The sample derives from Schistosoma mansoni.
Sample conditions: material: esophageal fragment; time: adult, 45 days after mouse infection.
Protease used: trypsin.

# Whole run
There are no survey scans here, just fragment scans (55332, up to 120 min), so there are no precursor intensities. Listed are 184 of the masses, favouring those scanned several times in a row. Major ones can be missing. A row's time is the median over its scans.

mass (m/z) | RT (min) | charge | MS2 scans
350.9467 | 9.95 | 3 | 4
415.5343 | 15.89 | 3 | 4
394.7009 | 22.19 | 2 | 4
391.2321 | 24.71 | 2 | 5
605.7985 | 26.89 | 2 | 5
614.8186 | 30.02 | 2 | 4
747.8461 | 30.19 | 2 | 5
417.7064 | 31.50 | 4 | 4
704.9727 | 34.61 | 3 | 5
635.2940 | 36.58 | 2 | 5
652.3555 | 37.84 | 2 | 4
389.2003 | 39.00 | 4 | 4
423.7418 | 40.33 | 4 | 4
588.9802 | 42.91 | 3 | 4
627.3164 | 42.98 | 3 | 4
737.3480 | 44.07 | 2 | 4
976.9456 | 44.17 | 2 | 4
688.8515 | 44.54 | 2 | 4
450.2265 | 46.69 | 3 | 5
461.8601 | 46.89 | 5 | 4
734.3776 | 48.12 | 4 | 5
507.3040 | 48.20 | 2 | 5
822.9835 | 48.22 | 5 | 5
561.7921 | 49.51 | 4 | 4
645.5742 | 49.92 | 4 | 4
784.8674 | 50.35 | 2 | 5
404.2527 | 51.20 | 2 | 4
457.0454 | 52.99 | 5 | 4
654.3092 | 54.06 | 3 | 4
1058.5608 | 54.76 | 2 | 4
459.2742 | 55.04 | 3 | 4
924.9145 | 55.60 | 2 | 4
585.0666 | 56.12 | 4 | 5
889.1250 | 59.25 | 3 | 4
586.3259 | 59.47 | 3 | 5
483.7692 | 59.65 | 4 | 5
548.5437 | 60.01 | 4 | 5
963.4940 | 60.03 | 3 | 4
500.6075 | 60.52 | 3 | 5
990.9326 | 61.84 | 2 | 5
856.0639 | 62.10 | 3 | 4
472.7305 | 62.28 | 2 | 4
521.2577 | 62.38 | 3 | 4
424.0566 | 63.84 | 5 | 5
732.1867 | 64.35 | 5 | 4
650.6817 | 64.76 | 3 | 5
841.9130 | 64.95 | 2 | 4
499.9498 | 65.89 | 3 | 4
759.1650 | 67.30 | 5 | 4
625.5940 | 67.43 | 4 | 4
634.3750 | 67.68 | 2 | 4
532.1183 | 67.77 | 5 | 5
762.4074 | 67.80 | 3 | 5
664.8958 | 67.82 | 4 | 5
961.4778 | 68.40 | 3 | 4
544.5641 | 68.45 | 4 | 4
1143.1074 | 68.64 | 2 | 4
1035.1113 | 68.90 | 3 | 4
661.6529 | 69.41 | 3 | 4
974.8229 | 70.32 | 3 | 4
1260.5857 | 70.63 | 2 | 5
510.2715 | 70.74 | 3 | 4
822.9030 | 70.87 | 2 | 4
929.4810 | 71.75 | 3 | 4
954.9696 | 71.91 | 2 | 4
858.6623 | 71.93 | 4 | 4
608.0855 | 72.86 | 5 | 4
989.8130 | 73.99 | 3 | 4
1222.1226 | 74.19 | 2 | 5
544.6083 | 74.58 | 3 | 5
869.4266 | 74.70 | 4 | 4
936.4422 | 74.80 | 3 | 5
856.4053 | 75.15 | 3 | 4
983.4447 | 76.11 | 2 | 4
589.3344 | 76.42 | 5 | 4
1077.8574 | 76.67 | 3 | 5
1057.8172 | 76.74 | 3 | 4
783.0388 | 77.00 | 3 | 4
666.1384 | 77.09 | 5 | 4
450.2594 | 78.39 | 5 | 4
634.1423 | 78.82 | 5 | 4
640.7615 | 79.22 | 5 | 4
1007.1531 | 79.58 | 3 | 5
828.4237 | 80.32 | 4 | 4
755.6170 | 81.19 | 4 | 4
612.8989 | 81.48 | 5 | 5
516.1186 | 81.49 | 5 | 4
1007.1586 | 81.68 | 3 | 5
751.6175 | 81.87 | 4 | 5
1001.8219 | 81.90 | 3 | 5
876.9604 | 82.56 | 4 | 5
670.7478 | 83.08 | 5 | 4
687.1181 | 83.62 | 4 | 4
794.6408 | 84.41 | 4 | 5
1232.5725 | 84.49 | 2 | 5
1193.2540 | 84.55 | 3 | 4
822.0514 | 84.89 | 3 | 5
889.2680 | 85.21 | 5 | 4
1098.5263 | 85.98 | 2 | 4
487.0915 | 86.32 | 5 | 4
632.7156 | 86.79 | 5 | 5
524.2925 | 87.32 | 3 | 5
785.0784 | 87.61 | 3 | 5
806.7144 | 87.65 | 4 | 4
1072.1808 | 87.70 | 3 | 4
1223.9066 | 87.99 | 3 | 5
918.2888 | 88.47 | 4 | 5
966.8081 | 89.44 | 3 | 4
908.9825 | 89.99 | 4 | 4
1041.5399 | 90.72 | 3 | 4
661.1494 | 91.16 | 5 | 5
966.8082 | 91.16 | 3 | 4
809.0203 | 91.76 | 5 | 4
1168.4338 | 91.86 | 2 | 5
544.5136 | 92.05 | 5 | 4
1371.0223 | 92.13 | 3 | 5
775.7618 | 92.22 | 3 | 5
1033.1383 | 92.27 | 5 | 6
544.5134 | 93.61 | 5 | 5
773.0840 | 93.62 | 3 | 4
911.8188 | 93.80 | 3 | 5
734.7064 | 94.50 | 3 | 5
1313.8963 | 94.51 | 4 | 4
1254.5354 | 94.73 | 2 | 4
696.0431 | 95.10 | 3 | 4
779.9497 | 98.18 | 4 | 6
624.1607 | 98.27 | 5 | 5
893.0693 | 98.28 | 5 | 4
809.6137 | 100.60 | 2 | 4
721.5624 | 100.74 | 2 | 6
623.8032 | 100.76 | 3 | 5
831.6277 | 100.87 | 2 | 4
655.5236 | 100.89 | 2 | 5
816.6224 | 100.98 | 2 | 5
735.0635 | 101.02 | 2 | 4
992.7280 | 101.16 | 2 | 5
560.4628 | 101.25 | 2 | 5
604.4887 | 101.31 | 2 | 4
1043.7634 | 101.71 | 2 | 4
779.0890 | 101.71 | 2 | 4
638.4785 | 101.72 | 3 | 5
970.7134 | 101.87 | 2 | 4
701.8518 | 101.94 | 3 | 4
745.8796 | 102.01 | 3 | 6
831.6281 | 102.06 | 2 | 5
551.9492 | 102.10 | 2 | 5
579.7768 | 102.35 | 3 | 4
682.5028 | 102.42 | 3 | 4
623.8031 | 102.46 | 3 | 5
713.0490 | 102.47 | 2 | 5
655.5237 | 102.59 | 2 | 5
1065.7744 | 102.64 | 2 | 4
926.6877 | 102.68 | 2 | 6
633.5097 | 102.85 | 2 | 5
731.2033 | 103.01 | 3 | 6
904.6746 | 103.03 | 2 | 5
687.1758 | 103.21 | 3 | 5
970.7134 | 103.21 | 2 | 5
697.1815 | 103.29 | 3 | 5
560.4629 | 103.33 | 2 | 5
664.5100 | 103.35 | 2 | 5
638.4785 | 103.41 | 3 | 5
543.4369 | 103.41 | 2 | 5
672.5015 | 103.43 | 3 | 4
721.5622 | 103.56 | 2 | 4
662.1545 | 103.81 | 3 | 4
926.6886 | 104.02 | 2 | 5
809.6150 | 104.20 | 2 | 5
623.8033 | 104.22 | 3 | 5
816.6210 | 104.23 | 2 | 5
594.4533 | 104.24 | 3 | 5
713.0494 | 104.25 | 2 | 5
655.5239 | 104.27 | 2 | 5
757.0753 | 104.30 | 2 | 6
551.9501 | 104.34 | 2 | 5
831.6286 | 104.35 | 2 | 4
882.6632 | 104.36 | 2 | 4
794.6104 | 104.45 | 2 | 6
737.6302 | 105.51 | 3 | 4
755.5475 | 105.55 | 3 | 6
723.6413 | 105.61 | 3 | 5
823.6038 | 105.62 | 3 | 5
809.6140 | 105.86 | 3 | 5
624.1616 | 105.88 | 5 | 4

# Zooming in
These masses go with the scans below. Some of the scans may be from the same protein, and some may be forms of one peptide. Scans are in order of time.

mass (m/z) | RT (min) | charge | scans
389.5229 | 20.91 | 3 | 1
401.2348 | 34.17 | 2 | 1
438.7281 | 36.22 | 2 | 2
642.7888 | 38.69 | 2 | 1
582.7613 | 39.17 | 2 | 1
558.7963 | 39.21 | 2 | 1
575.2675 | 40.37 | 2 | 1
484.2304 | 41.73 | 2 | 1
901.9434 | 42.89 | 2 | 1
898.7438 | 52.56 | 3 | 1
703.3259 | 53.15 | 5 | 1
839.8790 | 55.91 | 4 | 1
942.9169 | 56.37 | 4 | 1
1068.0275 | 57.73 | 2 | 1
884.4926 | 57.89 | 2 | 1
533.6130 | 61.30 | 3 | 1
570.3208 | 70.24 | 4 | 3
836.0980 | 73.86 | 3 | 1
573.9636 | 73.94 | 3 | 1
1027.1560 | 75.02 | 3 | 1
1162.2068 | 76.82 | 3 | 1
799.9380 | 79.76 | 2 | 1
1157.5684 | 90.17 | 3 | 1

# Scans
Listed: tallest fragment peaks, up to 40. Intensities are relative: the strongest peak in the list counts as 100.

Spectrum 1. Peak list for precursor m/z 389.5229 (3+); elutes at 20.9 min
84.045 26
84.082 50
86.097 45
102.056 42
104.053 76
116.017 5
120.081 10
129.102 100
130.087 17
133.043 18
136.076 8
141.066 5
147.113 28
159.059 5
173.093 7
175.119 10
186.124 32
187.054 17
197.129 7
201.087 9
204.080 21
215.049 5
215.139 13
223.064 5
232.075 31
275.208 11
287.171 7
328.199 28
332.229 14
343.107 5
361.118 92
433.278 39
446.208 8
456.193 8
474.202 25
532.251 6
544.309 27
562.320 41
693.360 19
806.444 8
Matches:
  C[+57.0215]AELMETGKK	99%
From: Clathrin light chain (G4VKR5)
Matched peaks:
y1-H2O	129.10
b3	361.12
imm M	104.05
imm K-NH3	84.08
imm L/I	86.10
imm E	102.06
y5	562.32
y4	433.28
int. GK	186.12
b2	232.08
y1	147.11
y5-H2O	544.31
imm E-H2O	84.05
b4	474.20
a2	204.08
y6	693.36
a1	133.04
y1-NH3	130.09
y3	332.23
y2	275.21
int. AE	201.09
y7	806.44
b4-H2O	456.19
a4	446.21
int. TGK	287.17
int. AE-CO	173.09
b3-H2O	343.11

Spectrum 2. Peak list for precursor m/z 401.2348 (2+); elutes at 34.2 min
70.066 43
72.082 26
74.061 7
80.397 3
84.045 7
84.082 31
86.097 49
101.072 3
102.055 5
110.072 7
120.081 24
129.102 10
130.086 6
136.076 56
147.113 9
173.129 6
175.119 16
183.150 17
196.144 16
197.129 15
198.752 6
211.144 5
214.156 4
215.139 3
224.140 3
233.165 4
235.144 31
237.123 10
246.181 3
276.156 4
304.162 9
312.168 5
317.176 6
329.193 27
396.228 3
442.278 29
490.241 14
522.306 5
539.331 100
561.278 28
Matches:
  VYPLGPR	98%
From: Proteasome subunit beta (G4LUJ6)
Matched peaks:
y5	539.33
imm Y	136.08
imm L/I	86.10
imm P	70.07
a2	235.14
y4	442.28
y3	329.19
imm V	72.08
int. PL-CO	183.15
y1	175.12
int. PL	211.14
y5-NH3	522.31
y3-NH3	312.17

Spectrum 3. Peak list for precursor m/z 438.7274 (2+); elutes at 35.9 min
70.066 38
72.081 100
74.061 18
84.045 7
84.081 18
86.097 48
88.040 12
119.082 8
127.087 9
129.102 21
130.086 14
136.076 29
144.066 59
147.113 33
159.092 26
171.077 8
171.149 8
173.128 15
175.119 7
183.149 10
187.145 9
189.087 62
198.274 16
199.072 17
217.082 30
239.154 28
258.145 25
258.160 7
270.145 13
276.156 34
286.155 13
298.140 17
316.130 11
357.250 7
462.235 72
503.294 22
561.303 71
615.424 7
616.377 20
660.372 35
Matches:
  DTVVWEK	99%
From: Clathrin light chain (G4VKR5)
Matched peaks:
imm V	72.08
y3	462.24
y4	561.30
a2	189.09
y5	660.37
y2	276.16
y1	147.11
b2	217.08
imm W	159.09
y2-H2O	258.15
y1-H2O	129.10
imm K-NH3	84.08
imm T	74.06
b3-H2O	298.14
b2-H2O	199.07
y1-NH3	130.09
int. VW	286.16
a1	88.04
int. WE	316.13
imm E-H2O	84.05
int. VW-CO	258.16

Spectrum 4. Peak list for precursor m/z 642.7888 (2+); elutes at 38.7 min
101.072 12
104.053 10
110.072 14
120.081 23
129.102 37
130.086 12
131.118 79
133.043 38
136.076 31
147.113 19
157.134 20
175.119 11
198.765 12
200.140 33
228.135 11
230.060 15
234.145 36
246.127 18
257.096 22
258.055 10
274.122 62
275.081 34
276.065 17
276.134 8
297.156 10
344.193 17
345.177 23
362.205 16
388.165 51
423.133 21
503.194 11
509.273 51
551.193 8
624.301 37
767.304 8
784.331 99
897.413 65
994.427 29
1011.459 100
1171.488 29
Matches:
  IC[+57.0215]NLC[+57.0215]DFQSK	99%
From: Clathrin light chain (G4VKR5)
Matched peaks:
y8	1011.46
y6	784.33
y7	897.41
b2	274.12
y4	509.27
b3	388.17
imm C(cam)	133.04
y5	624.30
y1-H2O	129.10
y2	234.15
int. C[+57.0215]N	275.08
int. NL-CO	200.14
y8-NH3	994.43
y9	1171.49
y3-NH3	345.18
imm F	120.08
int. C[+57.0215]DF	423.13
y1	147.11
a2	246.13
int. C[+57.0215]D	276.07
y3-H2O	344.19
y3	362.21
y1-NH3	130.09
imm Q	101.07
int. NL	228.14
int. NLC[+57.0215]D	503.19
int. FQ	276.13
y6-NH3	767.30
int. C[+57.0215]DFQ	551.19

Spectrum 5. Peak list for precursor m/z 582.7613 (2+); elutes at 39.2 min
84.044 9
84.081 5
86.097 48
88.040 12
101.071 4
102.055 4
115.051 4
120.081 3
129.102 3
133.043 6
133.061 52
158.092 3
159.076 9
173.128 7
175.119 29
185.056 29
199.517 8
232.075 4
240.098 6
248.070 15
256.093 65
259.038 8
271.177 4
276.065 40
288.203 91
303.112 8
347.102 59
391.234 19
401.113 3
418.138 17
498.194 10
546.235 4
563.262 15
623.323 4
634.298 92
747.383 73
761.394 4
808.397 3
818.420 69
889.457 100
Matches:
  DC[+57.0215]AAIAC[+57.0215]DLR	99%
From: Proteasome subunit beta (G4LUJ6)
Matched peaks:
y8	889.46
y5	634.30
y2	288.20
y6	747.38
y7	818.42
b3	347.10
imm L/I	86.10
b2	276.07
y1	175.12
b4	418.14
y4	563.26
a2	248.07
a1	88.04
int. C[+57.0215]AA	303.11
imm C(cam)	133.04
y4-NH3	546.24
int. C[+57.0215]A	232.08
y2-NH3	271.18
y1-NH3	158.09

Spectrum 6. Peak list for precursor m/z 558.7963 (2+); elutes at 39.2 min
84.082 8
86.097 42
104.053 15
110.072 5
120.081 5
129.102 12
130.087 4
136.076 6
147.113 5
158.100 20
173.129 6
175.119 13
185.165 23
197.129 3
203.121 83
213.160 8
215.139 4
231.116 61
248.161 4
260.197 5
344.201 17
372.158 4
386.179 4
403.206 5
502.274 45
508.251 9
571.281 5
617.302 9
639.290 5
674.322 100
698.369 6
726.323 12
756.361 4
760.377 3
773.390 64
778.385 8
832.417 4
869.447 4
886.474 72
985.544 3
Matches:
  MVLVGDVNNR	99%
From: ribose-phosphate diphosphokinase (G4VE33)
Matched peaks:
y6	674.32
a2	203.12
y8	886.47
y7	773.39
b2	231.12
y4	502.27
imm L/I	86.10
int. VL-CO	185.17
b3	344.20
imm M	104.05
y1	175.12
y5	617.30
int. VL	213.16
y3	403.21
y8-NH3	869.45
y7-NH3	756.36
y3-NH3	386.18
y9	985.54

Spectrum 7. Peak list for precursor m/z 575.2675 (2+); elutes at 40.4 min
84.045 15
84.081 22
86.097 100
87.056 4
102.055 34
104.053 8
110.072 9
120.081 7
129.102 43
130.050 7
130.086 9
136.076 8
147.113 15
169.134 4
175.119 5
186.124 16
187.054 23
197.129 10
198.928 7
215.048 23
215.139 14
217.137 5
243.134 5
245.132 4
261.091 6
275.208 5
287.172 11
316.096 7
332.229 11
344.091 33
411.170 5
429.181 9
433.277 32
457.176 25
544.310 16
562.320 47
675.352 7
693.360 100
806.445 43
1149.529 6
Against scan 1, this peptide measures about 17.03 Da lighter. Shared peaks include scan 1's y1, y2, y3, y4, y5, y6 and y7. Moved by the same mass: scan 1's b2 to 215.05, b3 to 344.09, b4 to 457.18.
Matches:
  C[+39.9949]AELMETGKK	75%
  another sequence or form	25%
From: Clathrin light chain (G4VKR5), if the peptide is right
Matched peaks:
imm L/I	86.10
y6	693.36
y5	562.32
y1-H2O	129.10
y7	806.45
imm E	102.06
b3	344.09
y4	433.28
b4	457.18
b2	215.05
a2	187.05
imm K-NH3	84.08
y5-H2O	544.31
int. GK	186.12
imm E-H2O	84.05
y1	147.11
int. EL-CO	215.14
int. TGK	287.17
y3	332.23
a4	429.18
y1-NH3	130.09
imm M	104.05
y6-H2O	675.35
a3	316.10
prec	1149.53
int. ME	261.09
int. EL	243.13
int. LM-CO	217.14
y2	275.21
int. LM	245.13

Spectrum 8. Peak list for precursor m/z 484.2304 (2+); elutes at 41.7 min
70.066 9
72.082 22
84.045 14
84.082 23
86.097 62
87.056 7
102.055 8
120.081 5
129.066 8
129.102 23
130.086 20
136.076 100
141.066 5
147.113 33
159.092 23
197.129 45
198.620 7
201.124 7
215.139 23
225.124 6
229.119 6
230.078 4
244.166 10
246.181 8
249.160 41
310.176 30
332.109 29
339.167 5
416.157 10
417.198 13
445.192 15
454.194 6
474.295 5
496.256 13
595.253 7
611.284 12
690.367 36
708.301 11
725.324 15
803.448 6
Matches:
  ELNDWYK	99%
From: Clathrin light chain (G4VKR5)
Matched peaks:
imm Y	136.08
imm L/I	86.10
y1	147.11
y2	310.18
imm K-NH3	84.08
a2	215.14
y1-H2O	129.10
imm W	159.09
y1-NH3	130.09
y5	725.32
imm E-H2O	84.05
y3	496.26
y4	611.28
y5-NH3	708.30
int. NDW	416.16
a1	102.06
imm N	87.06
b2-H2O	225.12
b4-H2O	454.19
b3-H2O	339.17
int. ND	230.08

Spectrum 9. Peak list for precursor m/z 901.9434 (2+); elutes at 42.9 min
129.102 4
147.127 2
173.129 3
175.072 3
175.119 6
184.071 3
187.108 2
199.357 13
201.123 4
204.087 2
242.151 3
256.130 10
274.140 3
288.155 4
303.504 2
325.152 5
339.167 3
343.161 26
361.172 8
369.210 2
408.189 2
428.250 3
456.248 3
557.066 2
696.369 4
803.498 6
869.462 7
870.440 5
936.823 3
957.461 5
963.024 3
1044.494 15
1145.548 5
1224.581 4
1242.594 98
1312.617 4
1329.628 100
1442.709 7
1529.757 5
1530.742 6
Matches:
  SSVSISPTSSSSSFTVSR	99%
From: Putative neurobeachin (A0A3Q0KQA7)
Matched peaks:
y13	1329.63
y12	1242.59
b4-H2O	343.16
y10	1044.49
b3-H2O	256.13
b4	361.17
y14	1442.71
y1	175.12
y9	957.46
y15	1529.76
y8	870.44
y11	1145.55
int. SIS	288.16
y6	696.37
int. SI	201.12
y13-NH3	1312.62
y12-H2O	1224.58
b5-H2O	456.25
b3	274.14
b2	175.07
int. SI-CO	173.13
int. SV	187.11

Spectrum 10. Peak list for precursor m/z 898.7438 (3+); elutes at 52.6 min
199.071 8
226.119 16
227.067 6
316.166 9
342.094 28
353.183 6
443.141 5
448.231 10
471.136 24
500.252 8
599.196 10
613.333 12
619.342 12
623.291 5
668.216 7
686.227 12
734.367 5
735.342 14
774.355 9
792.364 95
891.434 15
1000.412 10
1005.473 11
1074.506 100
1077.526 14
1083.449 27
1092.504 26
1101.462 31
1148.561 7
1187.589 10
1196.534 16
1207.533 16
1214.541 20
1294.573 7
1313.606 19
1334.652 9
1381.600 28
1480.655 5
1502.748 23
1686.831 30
Matches:
  ANNSVHDFDTIVSSDSNVGGTESWR	99%
From: Clathrin light chain (G4VKR5)
Matched peaks:
y10-H2O	1074.51
y7	792.36
b10	1101.46
y13	1381.60
b10-H2O	1083.45
y10	1092.50
b11	1214.54
b12	1313.61
b11-H2O	1196.53
y11	1207.53
y8	891.43
y6	735.34
y9	1005.47
y3	448.23
b9	1000.41
y7-H2O	774.36
y12	1294.57
y14	1480.66
b6	623.29

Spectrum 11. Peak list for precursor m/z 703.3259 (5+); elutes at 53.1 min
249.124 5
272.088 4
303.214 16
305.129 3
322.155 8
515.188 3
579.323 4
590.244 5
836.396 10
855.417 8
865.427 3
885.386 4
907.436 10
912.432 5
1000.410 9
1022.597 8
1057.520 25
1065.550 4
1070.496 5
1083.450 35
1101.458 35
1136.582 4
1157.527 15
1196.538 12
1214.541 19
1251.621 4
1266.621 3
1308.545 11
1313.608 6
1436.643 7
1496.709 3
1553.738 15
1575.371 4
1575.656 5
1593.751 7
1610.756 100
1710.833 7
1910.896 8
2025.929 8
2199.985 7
Relative to scan 10, the neutral mass is about 818.38 Da heavier. Recurring here: that scan's b9, b10, b11 and b12. Shifted by that mass: scan 10's y3 to 1266.62 (y9 here), y6 to 1553.74 (y12 here), y7 to 1610.76 (y13 here), y10 to 1910.90 (y16 here), y11 to 2025.93 (y17 here).
Matches:
  ANNSVHDFDTIVSSDSNVGGTESWREEFEKR	99%
From: Clathrin light chain (G4VKR5)
Matched peaks:
y13	1610.76
b10	1101.46
b10-H2O	1083.45
b11	1214.54
y2	303.21
y12	1553.74
b11-H2O	1196.54
b9	1000.41
y14 2+	855.42
y16	1910.90
y17	2025.93
y19	2199.99
y25-H2O 2+	1436.64
b12	1313.61
y15 2+	912.43
b8	885.39
y4	579.32
y9	1266.62
y11	1496.71
int. HDFD	515.19
Further peaks fit a co-eluting peptide: TFSYAGFEMQPK/2 at m/z 703.33, with b2 249.12, y7 836.40, y8 907.44, y9 1070.50, y10 1157.53

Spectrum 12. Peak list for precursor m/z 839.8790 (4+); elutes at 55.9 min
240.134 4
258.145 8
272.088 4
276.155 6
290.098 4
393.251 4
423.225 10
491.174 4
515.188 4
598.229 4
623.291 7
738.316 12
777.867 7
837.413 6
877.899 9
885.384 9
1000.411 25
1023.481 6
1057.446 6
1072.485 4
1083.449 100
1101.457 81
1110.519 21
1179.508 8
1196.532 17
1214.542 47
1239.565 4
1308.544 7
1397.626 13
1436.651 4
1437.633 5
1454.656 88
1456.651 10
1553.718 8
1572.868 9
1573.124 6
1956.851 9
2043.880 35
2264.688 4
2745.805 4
Against scan 11, the neutral mass is about 156.11 Da lighter. Shared peaks include that scan's b8, b9, b10 and b11. Moved by the same mass: scan 11's y4 to 423.23 (y3 here), y9 to 1110.52 (y8 here), y12 to 1397.63 (y11 here), y13 to 1454.66 (y12 here), y19 to 2043.88 (y18 here).
Matches:
  ANNSVHDFDTIVSSDSNVGGTESWREEFEK	99%
From: Clathrin light chain (G4VKR5)
Matched peaks:
b10-H2O	1083.45
y12	1454.66
b10	1101.46
b11	1214.54
y18	2043.88
b9	1000.41
y8	1110.52
b11-H2O	1196.53
y11	1397.63
b7	738.32
y3	423.23
b8	885.38
y15 2+	877.90
y17	1956.85
y13	1553.72
y2-H2O	258.15
b6	623.29
y6	837.41
y2	276.16
y7	1023.48
y12-NH3	1437.63
int. HDFD	515.19
y12-H2O	1436.65
int. SSD	290.10
y9	1239.57
int. SSD-H2O	272.09

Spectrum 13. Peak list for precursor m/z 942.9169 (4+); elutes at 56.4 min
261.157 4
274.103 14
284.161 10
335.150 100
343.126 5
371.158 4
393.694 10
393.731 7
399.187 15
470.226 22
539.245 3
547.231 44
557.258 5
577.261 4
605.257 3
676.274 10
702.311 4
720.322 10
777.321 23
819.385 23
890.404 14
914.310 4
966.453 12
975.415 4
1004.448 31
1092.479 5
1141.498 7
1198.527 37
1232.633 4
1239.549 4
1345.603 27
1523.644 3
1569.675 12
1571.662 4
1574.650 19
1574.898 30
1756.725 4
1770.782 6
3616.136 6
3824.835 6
Matches:
  SGEPVSDASYVFLNGQSTMNDSHFGHNLTEPDC[+57.0215]R	90%
From: Clathrin light chain (G4VKR5)
Matched peaks:
y2	335.15
y4	547.23
y10	1198.53
y8	1004.45
y11	1345.60
y6	777.32
b5	470.23
int. PVSD	399.19
b3	274.10
y7	890.40
y13	1569.68
y5	676.27
int. PVS	284.16
y9	1141.50
b6	557.26
b11	1092.48
b12	1239.55
b4	371.16
b10-H2O	975.42
b6-H2O	539.25

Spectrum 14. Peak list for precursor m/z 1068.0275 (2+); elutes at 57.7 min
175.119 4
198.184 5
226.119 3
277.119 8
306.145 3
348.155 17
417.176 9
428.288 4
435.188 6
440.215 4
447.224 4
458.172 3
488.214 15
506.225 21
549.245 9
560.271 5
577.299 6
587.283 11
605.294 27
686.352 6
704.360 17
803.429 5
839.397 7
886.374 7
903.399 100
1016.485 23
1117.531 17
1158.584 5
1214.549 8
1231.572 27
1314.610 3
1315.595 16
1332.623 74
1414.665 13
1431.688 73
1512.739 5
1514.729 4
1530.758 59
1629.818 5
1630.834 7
Matches:
  SAFEAVVVTNTLPQEENMR	99%
From: ribose-phosphate diphosphokinase (G4VE33)
Matched peaks:
y7	903.40
y11	1332.62
y12	1431.69
y13	1530.76
y10	1231.57
b6	605.29
y8	1016.49
b5	506.23
y9	1117.53
b7	704.36
int. AFE	348.16
y11-NH3	1315.60
b5-H2O	488.21
y12-NH3	1414.67
b6-H2O	587.28
y4	549.25
b4-H2O	417.18
int. FE	277.12
y10-NH3	1214.55
y7-NH3	886.37
y14 iso1	1630.83
b4	435.19
b7-H2O	686.35
a6	577.30
y14	1629.82
y13-H2O	1512.74
b8	803.43
y1	175.12
int. FEAV	447.22
y11-H2O	1314.61
b3	306.15
int. PQ	226.12

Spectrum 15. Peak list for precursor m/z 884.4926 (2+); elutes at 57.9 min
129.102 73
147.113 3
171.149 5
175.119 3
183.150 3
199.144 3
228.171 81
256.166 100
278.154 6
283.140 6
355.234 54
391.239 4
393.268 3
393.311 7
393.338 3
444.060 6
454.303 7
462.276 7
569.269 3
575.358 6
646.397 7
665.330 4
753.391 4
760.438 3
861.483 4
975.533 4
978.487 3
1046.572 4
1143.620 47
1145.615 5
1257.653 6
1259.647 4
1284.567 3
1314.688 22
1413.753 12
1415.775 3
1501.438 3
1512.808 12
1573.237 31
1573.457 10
Matches: unknown

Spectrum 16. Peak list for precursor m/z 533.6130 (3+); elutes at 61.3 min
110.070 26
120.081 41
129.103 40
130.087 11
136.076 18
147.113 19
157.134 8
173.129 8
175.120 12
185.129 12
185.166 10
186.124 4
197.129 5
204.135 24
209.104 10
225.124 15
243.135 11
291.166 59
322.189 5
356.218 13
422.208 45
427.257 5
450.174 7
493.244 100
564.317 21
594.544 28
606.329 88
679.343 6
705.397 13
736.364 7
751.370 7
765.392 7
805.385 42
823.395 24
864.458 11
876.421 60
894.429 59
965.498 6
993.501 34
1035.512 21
Matches:
  [+43.0058]-SILAHNGSAVIAMSGK	80%
  another sequence or form	20%
From: Proteasome subunit beta (G4LUJ6), if the peptide is right
Matched peaks:
y5	493.24
y6	606.33
b9-H2O	876.42
b9	894.43
y3	291.17
y4	422.21
b8-H2O	805.39
y1-H2O	129.10
b10	993.50
imm H	110.07
b8	823.40
y2	204.14
y1	147.11
y7	705.40
int. LA	185.13
y1-NH3	130.09
int. AH	209.10
int. LA-CO	157.13
b7	736.36
b6	679.34
int. LAH	322.19
y2-H2O	186.12

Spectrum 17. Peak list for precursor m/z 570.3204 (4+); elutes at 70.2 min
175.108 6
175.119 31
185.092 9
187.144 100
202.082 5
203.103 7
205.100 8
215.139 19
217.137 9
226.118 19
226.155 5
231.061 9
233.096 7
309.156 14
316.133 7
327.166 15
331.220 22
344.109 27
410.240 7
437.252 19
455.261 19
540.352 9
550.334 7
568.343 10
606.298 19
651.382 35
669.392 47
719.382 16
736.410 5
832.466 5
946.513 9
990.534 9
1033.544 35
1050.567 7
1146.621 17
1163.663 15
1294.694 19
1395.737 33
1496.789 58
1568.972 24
Matches:
  TIKPQTITTMLSNLLYERR	99%
From: Proteasome subunit beta (G4LUJ6)
Matched peaks:
a2	187.14
y12	1496.79
b6	669.39
b6-H2O	651.38
y8-NH3	1033.54
y11	1395.74
y1	175.12
y2	331.22
int. KPQT	455.26
int. PQ	226.12
y4-NH3	606.30
y10	1294.69
b2	215.14
y9-NH3	1146.62
y5-NH3	719.38
y9	1163.66
int. PQT	327.17
int. PQT-H2O	309.16
b5	568.34
y7-NH3	946.51
int. TT-H2O	185.09
a5	540.35
int. TM-CO	205.10
y8	1050.57
int. TM	233.10
int. TT	203.10
b5-H2O	550.33
int. TT-CO	175.11
int. SN	202.08
int. KP	226.16
y5	736.41
y6-NH3	832.47

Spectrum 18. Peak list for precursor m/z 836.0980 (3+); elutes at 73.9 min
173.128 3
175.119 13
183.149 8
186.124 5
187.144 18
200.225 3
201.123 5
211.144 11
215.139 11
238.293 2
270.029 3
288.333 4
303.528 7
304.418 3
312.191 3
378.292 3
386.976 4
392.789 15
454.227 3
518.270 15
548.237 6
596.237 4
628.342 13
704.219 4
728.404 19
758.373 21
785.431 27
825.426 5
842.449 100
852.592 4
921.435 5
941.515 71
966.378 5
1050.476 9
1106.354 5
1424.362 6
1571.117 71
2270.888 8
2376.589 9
Matches:
  TLPIFVDADYESTIVGGPIGGQTR	90%
From: SURF1-like protein (A0A5K4F6G7)
Matched peaks:
y9	842.45
y10	941.52
y8	785.43
y7	728.40
a2	187.14
y5	518.27
y1	175.12
int. LP	211.14
b2	215.14
int. LP-CO	183.15
b3	312.19

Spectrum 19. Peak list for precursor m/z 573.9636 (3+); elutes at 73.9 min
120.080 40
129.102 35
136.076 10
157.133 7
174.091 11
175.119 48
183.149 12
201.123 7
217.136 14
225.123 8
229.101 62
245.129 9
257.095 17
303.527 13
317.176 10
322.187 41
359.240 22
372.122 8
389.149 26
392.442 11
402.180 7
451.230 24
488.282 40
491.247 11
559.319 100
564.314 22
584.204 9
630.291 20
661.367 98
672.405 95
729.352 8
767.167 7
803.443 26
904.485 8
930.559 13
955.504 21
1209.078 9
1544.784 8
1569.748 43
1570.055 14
Matches:
  IQC[+57.0215]IDVSTMLAEAIR	99%
From: ribose-phosphate diphosphokinase (G4VE33)
Matched peaks:
y5	559.32
y6	672.41
y1	175.12
y4	488.28
y7	803.44
int. C[+57.0215]ID	389.15
y3	359.24
b5	630.29
b2-NH3	225.12
b6	729.35
y8	904.49
b3	402.18

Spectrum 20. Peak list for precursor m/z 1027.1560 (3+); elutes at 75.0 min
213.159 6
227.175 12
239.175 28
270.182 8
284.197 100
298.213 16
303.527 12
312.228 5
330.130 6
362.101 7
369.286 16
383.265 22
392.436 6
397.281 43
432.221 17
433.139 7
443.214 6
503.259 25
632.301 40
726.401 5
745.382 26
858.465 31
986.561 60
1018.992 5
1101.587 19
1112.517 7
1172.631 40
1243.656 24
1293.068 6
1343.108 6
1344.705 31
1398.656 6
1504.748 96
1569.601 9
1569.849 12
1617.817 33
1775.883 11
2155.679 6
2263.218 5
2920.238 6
Matches:
  VAILVDDMADTC[+57.0215]GTIC[+57.0215]TAADKLIEAGAER	90%
From: ribose-phosphate diphosphokinase (G4VE33)
Matched peaks:
b3	284.20
y14	1504.75
y9	986.56
b4	397.28
y11	1172.63
y6	632.30
y15	1617.82
y13	1344.71
y8	858.47
y7	745.38
y5	503.26
y12	1243.66
y10	1101.59
y4	432.22
a4	369.29
int. AIL	298.21
int. IL	227.18
y17	1775.88
int. DDM	362.10
int. DDMA	433.14
int. LV	213.16
y26 2+	1398.66
int. VDD	330.13
int. LVDD	443.21
y19 2+	1018.99
b7	726.40

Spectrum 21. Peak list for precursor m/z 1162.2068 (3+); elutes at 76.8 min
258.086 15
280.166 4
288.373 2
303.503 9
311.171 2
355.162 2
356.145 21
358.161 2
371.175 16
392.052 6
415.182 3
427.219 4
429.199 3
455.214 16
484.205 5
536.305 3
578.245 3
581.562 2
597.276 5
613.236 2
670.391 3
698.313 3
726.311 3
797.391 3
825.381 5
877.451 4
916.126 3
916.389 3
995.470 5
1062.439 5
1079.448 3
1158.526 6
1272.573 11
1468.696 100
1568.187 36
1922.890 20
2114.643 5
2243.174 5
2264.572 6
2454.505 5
Matches:
  SVADEIGEDYIPC[+57.0215]LPEEVPVNYSENEEFLK	90%
From: Multifunctional methyltransferase subunit TRM112-like protein (G4VGT9)
Matched peaks:
y12	1468.70
int. PEE	356.15
y16	1922.89
int. PEEV	455.21
int. IPC[+57.0215]	371.18
y10	1272.57
y9	1158.53
b5-H2O	484.21
y8	995.47
b6-H2O	597.28
b10	1079.45
b9	916.39
int. PC[+57.0215]LPEE	726.31
y4	536.31
int. ADEI	429.20
int. VADE	415.18
b4-H2O	355.16
int. DEI	358.16
int. PVN	311.17

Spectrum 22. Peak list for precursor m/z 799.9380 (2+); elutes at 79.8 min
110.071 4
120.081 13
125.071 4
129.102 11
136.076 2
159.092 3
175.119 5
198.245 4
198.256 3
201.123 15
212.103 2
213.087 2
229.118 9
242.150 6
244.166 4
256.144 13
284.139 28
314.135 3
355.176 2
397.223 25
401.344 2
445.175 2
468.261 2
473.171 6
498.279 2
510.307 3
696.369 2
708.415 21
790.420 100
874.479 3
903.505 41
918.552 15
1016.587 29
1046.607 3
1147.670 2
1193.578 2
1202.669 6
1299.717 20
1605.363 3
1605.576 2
Matches:
  DIAPWLLPSVAFNR	99%
From: Protein EFR3 homolog B (A0A5K4F086)
Matched peaks:
y7	790.42
y8	903.51
y9	1016.59
int. PW	284.14
int. PWL	397.22
y11	1299.72
a2	201.12
imm F	120.08
int. PW-CO	256.14
b2	229.12
y10	1202.67
y1	175.12
imm W	159.09
int. PWLL	510.31
int. IAPW	468.26
b6	696.37
int. APW	355.18
Further peaks fit a co-eluting peptide: RRPWPLIFGTGFGLGM[+15.9949]GISNC[+57.0215]NNDFKQPLPLVSHR/5 at m/z 800.41, with y4 498.28, y6 708.42, y8 918.55, y9 1046.61

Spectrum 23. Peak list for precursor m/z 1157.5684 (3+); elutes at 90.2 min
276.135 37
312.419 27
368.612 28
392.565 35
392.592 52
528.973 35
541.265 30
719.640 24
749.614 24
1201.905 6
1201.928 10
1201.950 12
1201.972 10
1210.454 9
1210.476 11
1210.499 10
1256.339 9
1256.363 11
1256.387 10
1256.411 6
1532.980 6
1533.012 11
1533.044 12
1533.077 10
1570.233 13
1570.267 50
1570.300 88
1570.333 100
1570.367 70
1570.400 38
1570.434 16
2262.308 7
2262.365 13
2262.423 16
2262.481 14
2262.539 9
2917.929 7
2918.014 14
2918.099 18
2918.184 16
Matches: no reliable match

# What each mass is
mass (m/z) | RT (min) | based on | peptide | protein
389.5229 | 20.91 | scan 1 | C[+57.0215]AELMETGKK | Clathrin light chain (G4VKR5)
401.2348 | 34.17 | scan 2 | VYPLGPR | Proteasome subunit beta (G4LUJ6)
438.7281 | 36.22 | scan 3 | DTVVWEK | Clathrin light chain (G4VKR5)
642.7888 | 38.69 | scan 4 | IC[+57.0215]NLC[+57.0215]DFQSK | Clathrin light chain (G4VKR5)
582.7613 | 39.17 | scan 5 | DC[+57.0215]AAIAC[+57.0215]DLR | Proteasome subunit beta (G4LUJ6)
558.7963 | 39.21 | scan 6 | MVLVGDVNNR | ribose-phosphate diphosphokinase (G4VE33)
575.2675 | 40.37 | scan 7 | C[+39.9949]AELMETGKK (uncertain) | Clathrin light chain (G4VKR5), if the peptide is right
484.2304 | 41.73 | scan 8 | ELNDWYK | Clathrin light chain (G4VKR5)
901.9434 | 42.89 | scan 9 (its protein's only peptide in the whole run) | SSVSISPTSSSSSFTVSR | Putative neurobeachin (A0A3Q0KQA7) (rests on one peptide)
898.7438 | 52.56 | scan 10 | ANNSVHDFDTIVSSDSNVGGTESWR | Clathrin light chain (G4VKR5)
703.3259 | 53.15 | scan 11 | ANNSVHDFDTIVSSDSNVGGTESWREEFEKR | Clathrin light chain (G4VKR5)
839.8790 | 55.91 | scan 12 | ANNSVHDFDTIVSSDSNVGGTESWREEFEK | Clathrin light chain (G4VKR5)
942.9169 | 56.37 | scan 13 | SGEPVSDASYVFLNGQSTMNDSHFGHNLTEPDC[+57.0215]R | Clathrin light chain (G4VKR5)
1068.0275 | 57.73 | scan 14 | SAFEAVVVTNTLPQEENMR | ribose-phosphate diphosphokinase (G4VE33)
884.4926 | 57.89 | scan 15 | unlabelled | -
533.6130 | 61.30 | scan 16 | [+43.0058]-SILAHNGSAVIAMSGK (uncertain) | Proteasome subunit beta (G4LUJ6), if the peptide is right
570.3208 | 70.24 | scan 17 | TIKPQTITTMLSNLLYERR | Proteasome subunit beta (G4LUJ6)
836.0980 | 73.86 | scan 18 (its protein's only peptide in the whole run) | TLPIFVDADYESTIVGGPIGGQTR | SURF1-like protein (A0A5K4F6G7) (rests on one peptide)
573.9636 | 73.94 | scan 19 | IQC[+57.0215]IDVSTMLAEAIR | ribose-phosphate diphosphokinase (G4VE33)
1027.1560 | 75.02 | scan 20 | VAILVDDMADTC[+57.0215]GTIC[+57.0215]TAADKLIEAGAER | ribose-phosphate diphosphokinase (G4VE33)
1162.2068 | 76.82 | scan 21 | SVADEIGEDYIPC[+57.0215]LPEEVPVNYSENEEFLK | Multifunctional methyltransferase subunit TRM112-like protein (G4VGT9)
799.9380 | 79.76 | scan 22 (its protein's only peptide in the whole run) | DIAPWLLPSVAFNR | Protein EFR3 homolog B (A0A5K4F086) (rests on one peptide)
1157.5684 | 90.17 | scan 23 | unlabelled | -

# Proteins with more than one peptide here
- Scans 1, 3, 4, 8, 10, 11, 12 and 13: 8 peptides of Clathrin light chain (G4VKR5). These scans cover residues 45-109, 121-137 and 173-189 of its 210 residues. Scan 7 may belong here too.
- Scans 2, 5 and 17: 3 peptides of Proteasome subunit beta (G4LUJ6). These scans cover residues 18-27, 42-48 and 81-99 of its 205 residues. Scan 16 may belong here too.
- Scans 6, 14, 19 and 20: 4 peptides of ribose-phosphate diphosphokinase (G4VE33). These scans cover residues 205-243, 264-282 and 287-301 of its 318 residues.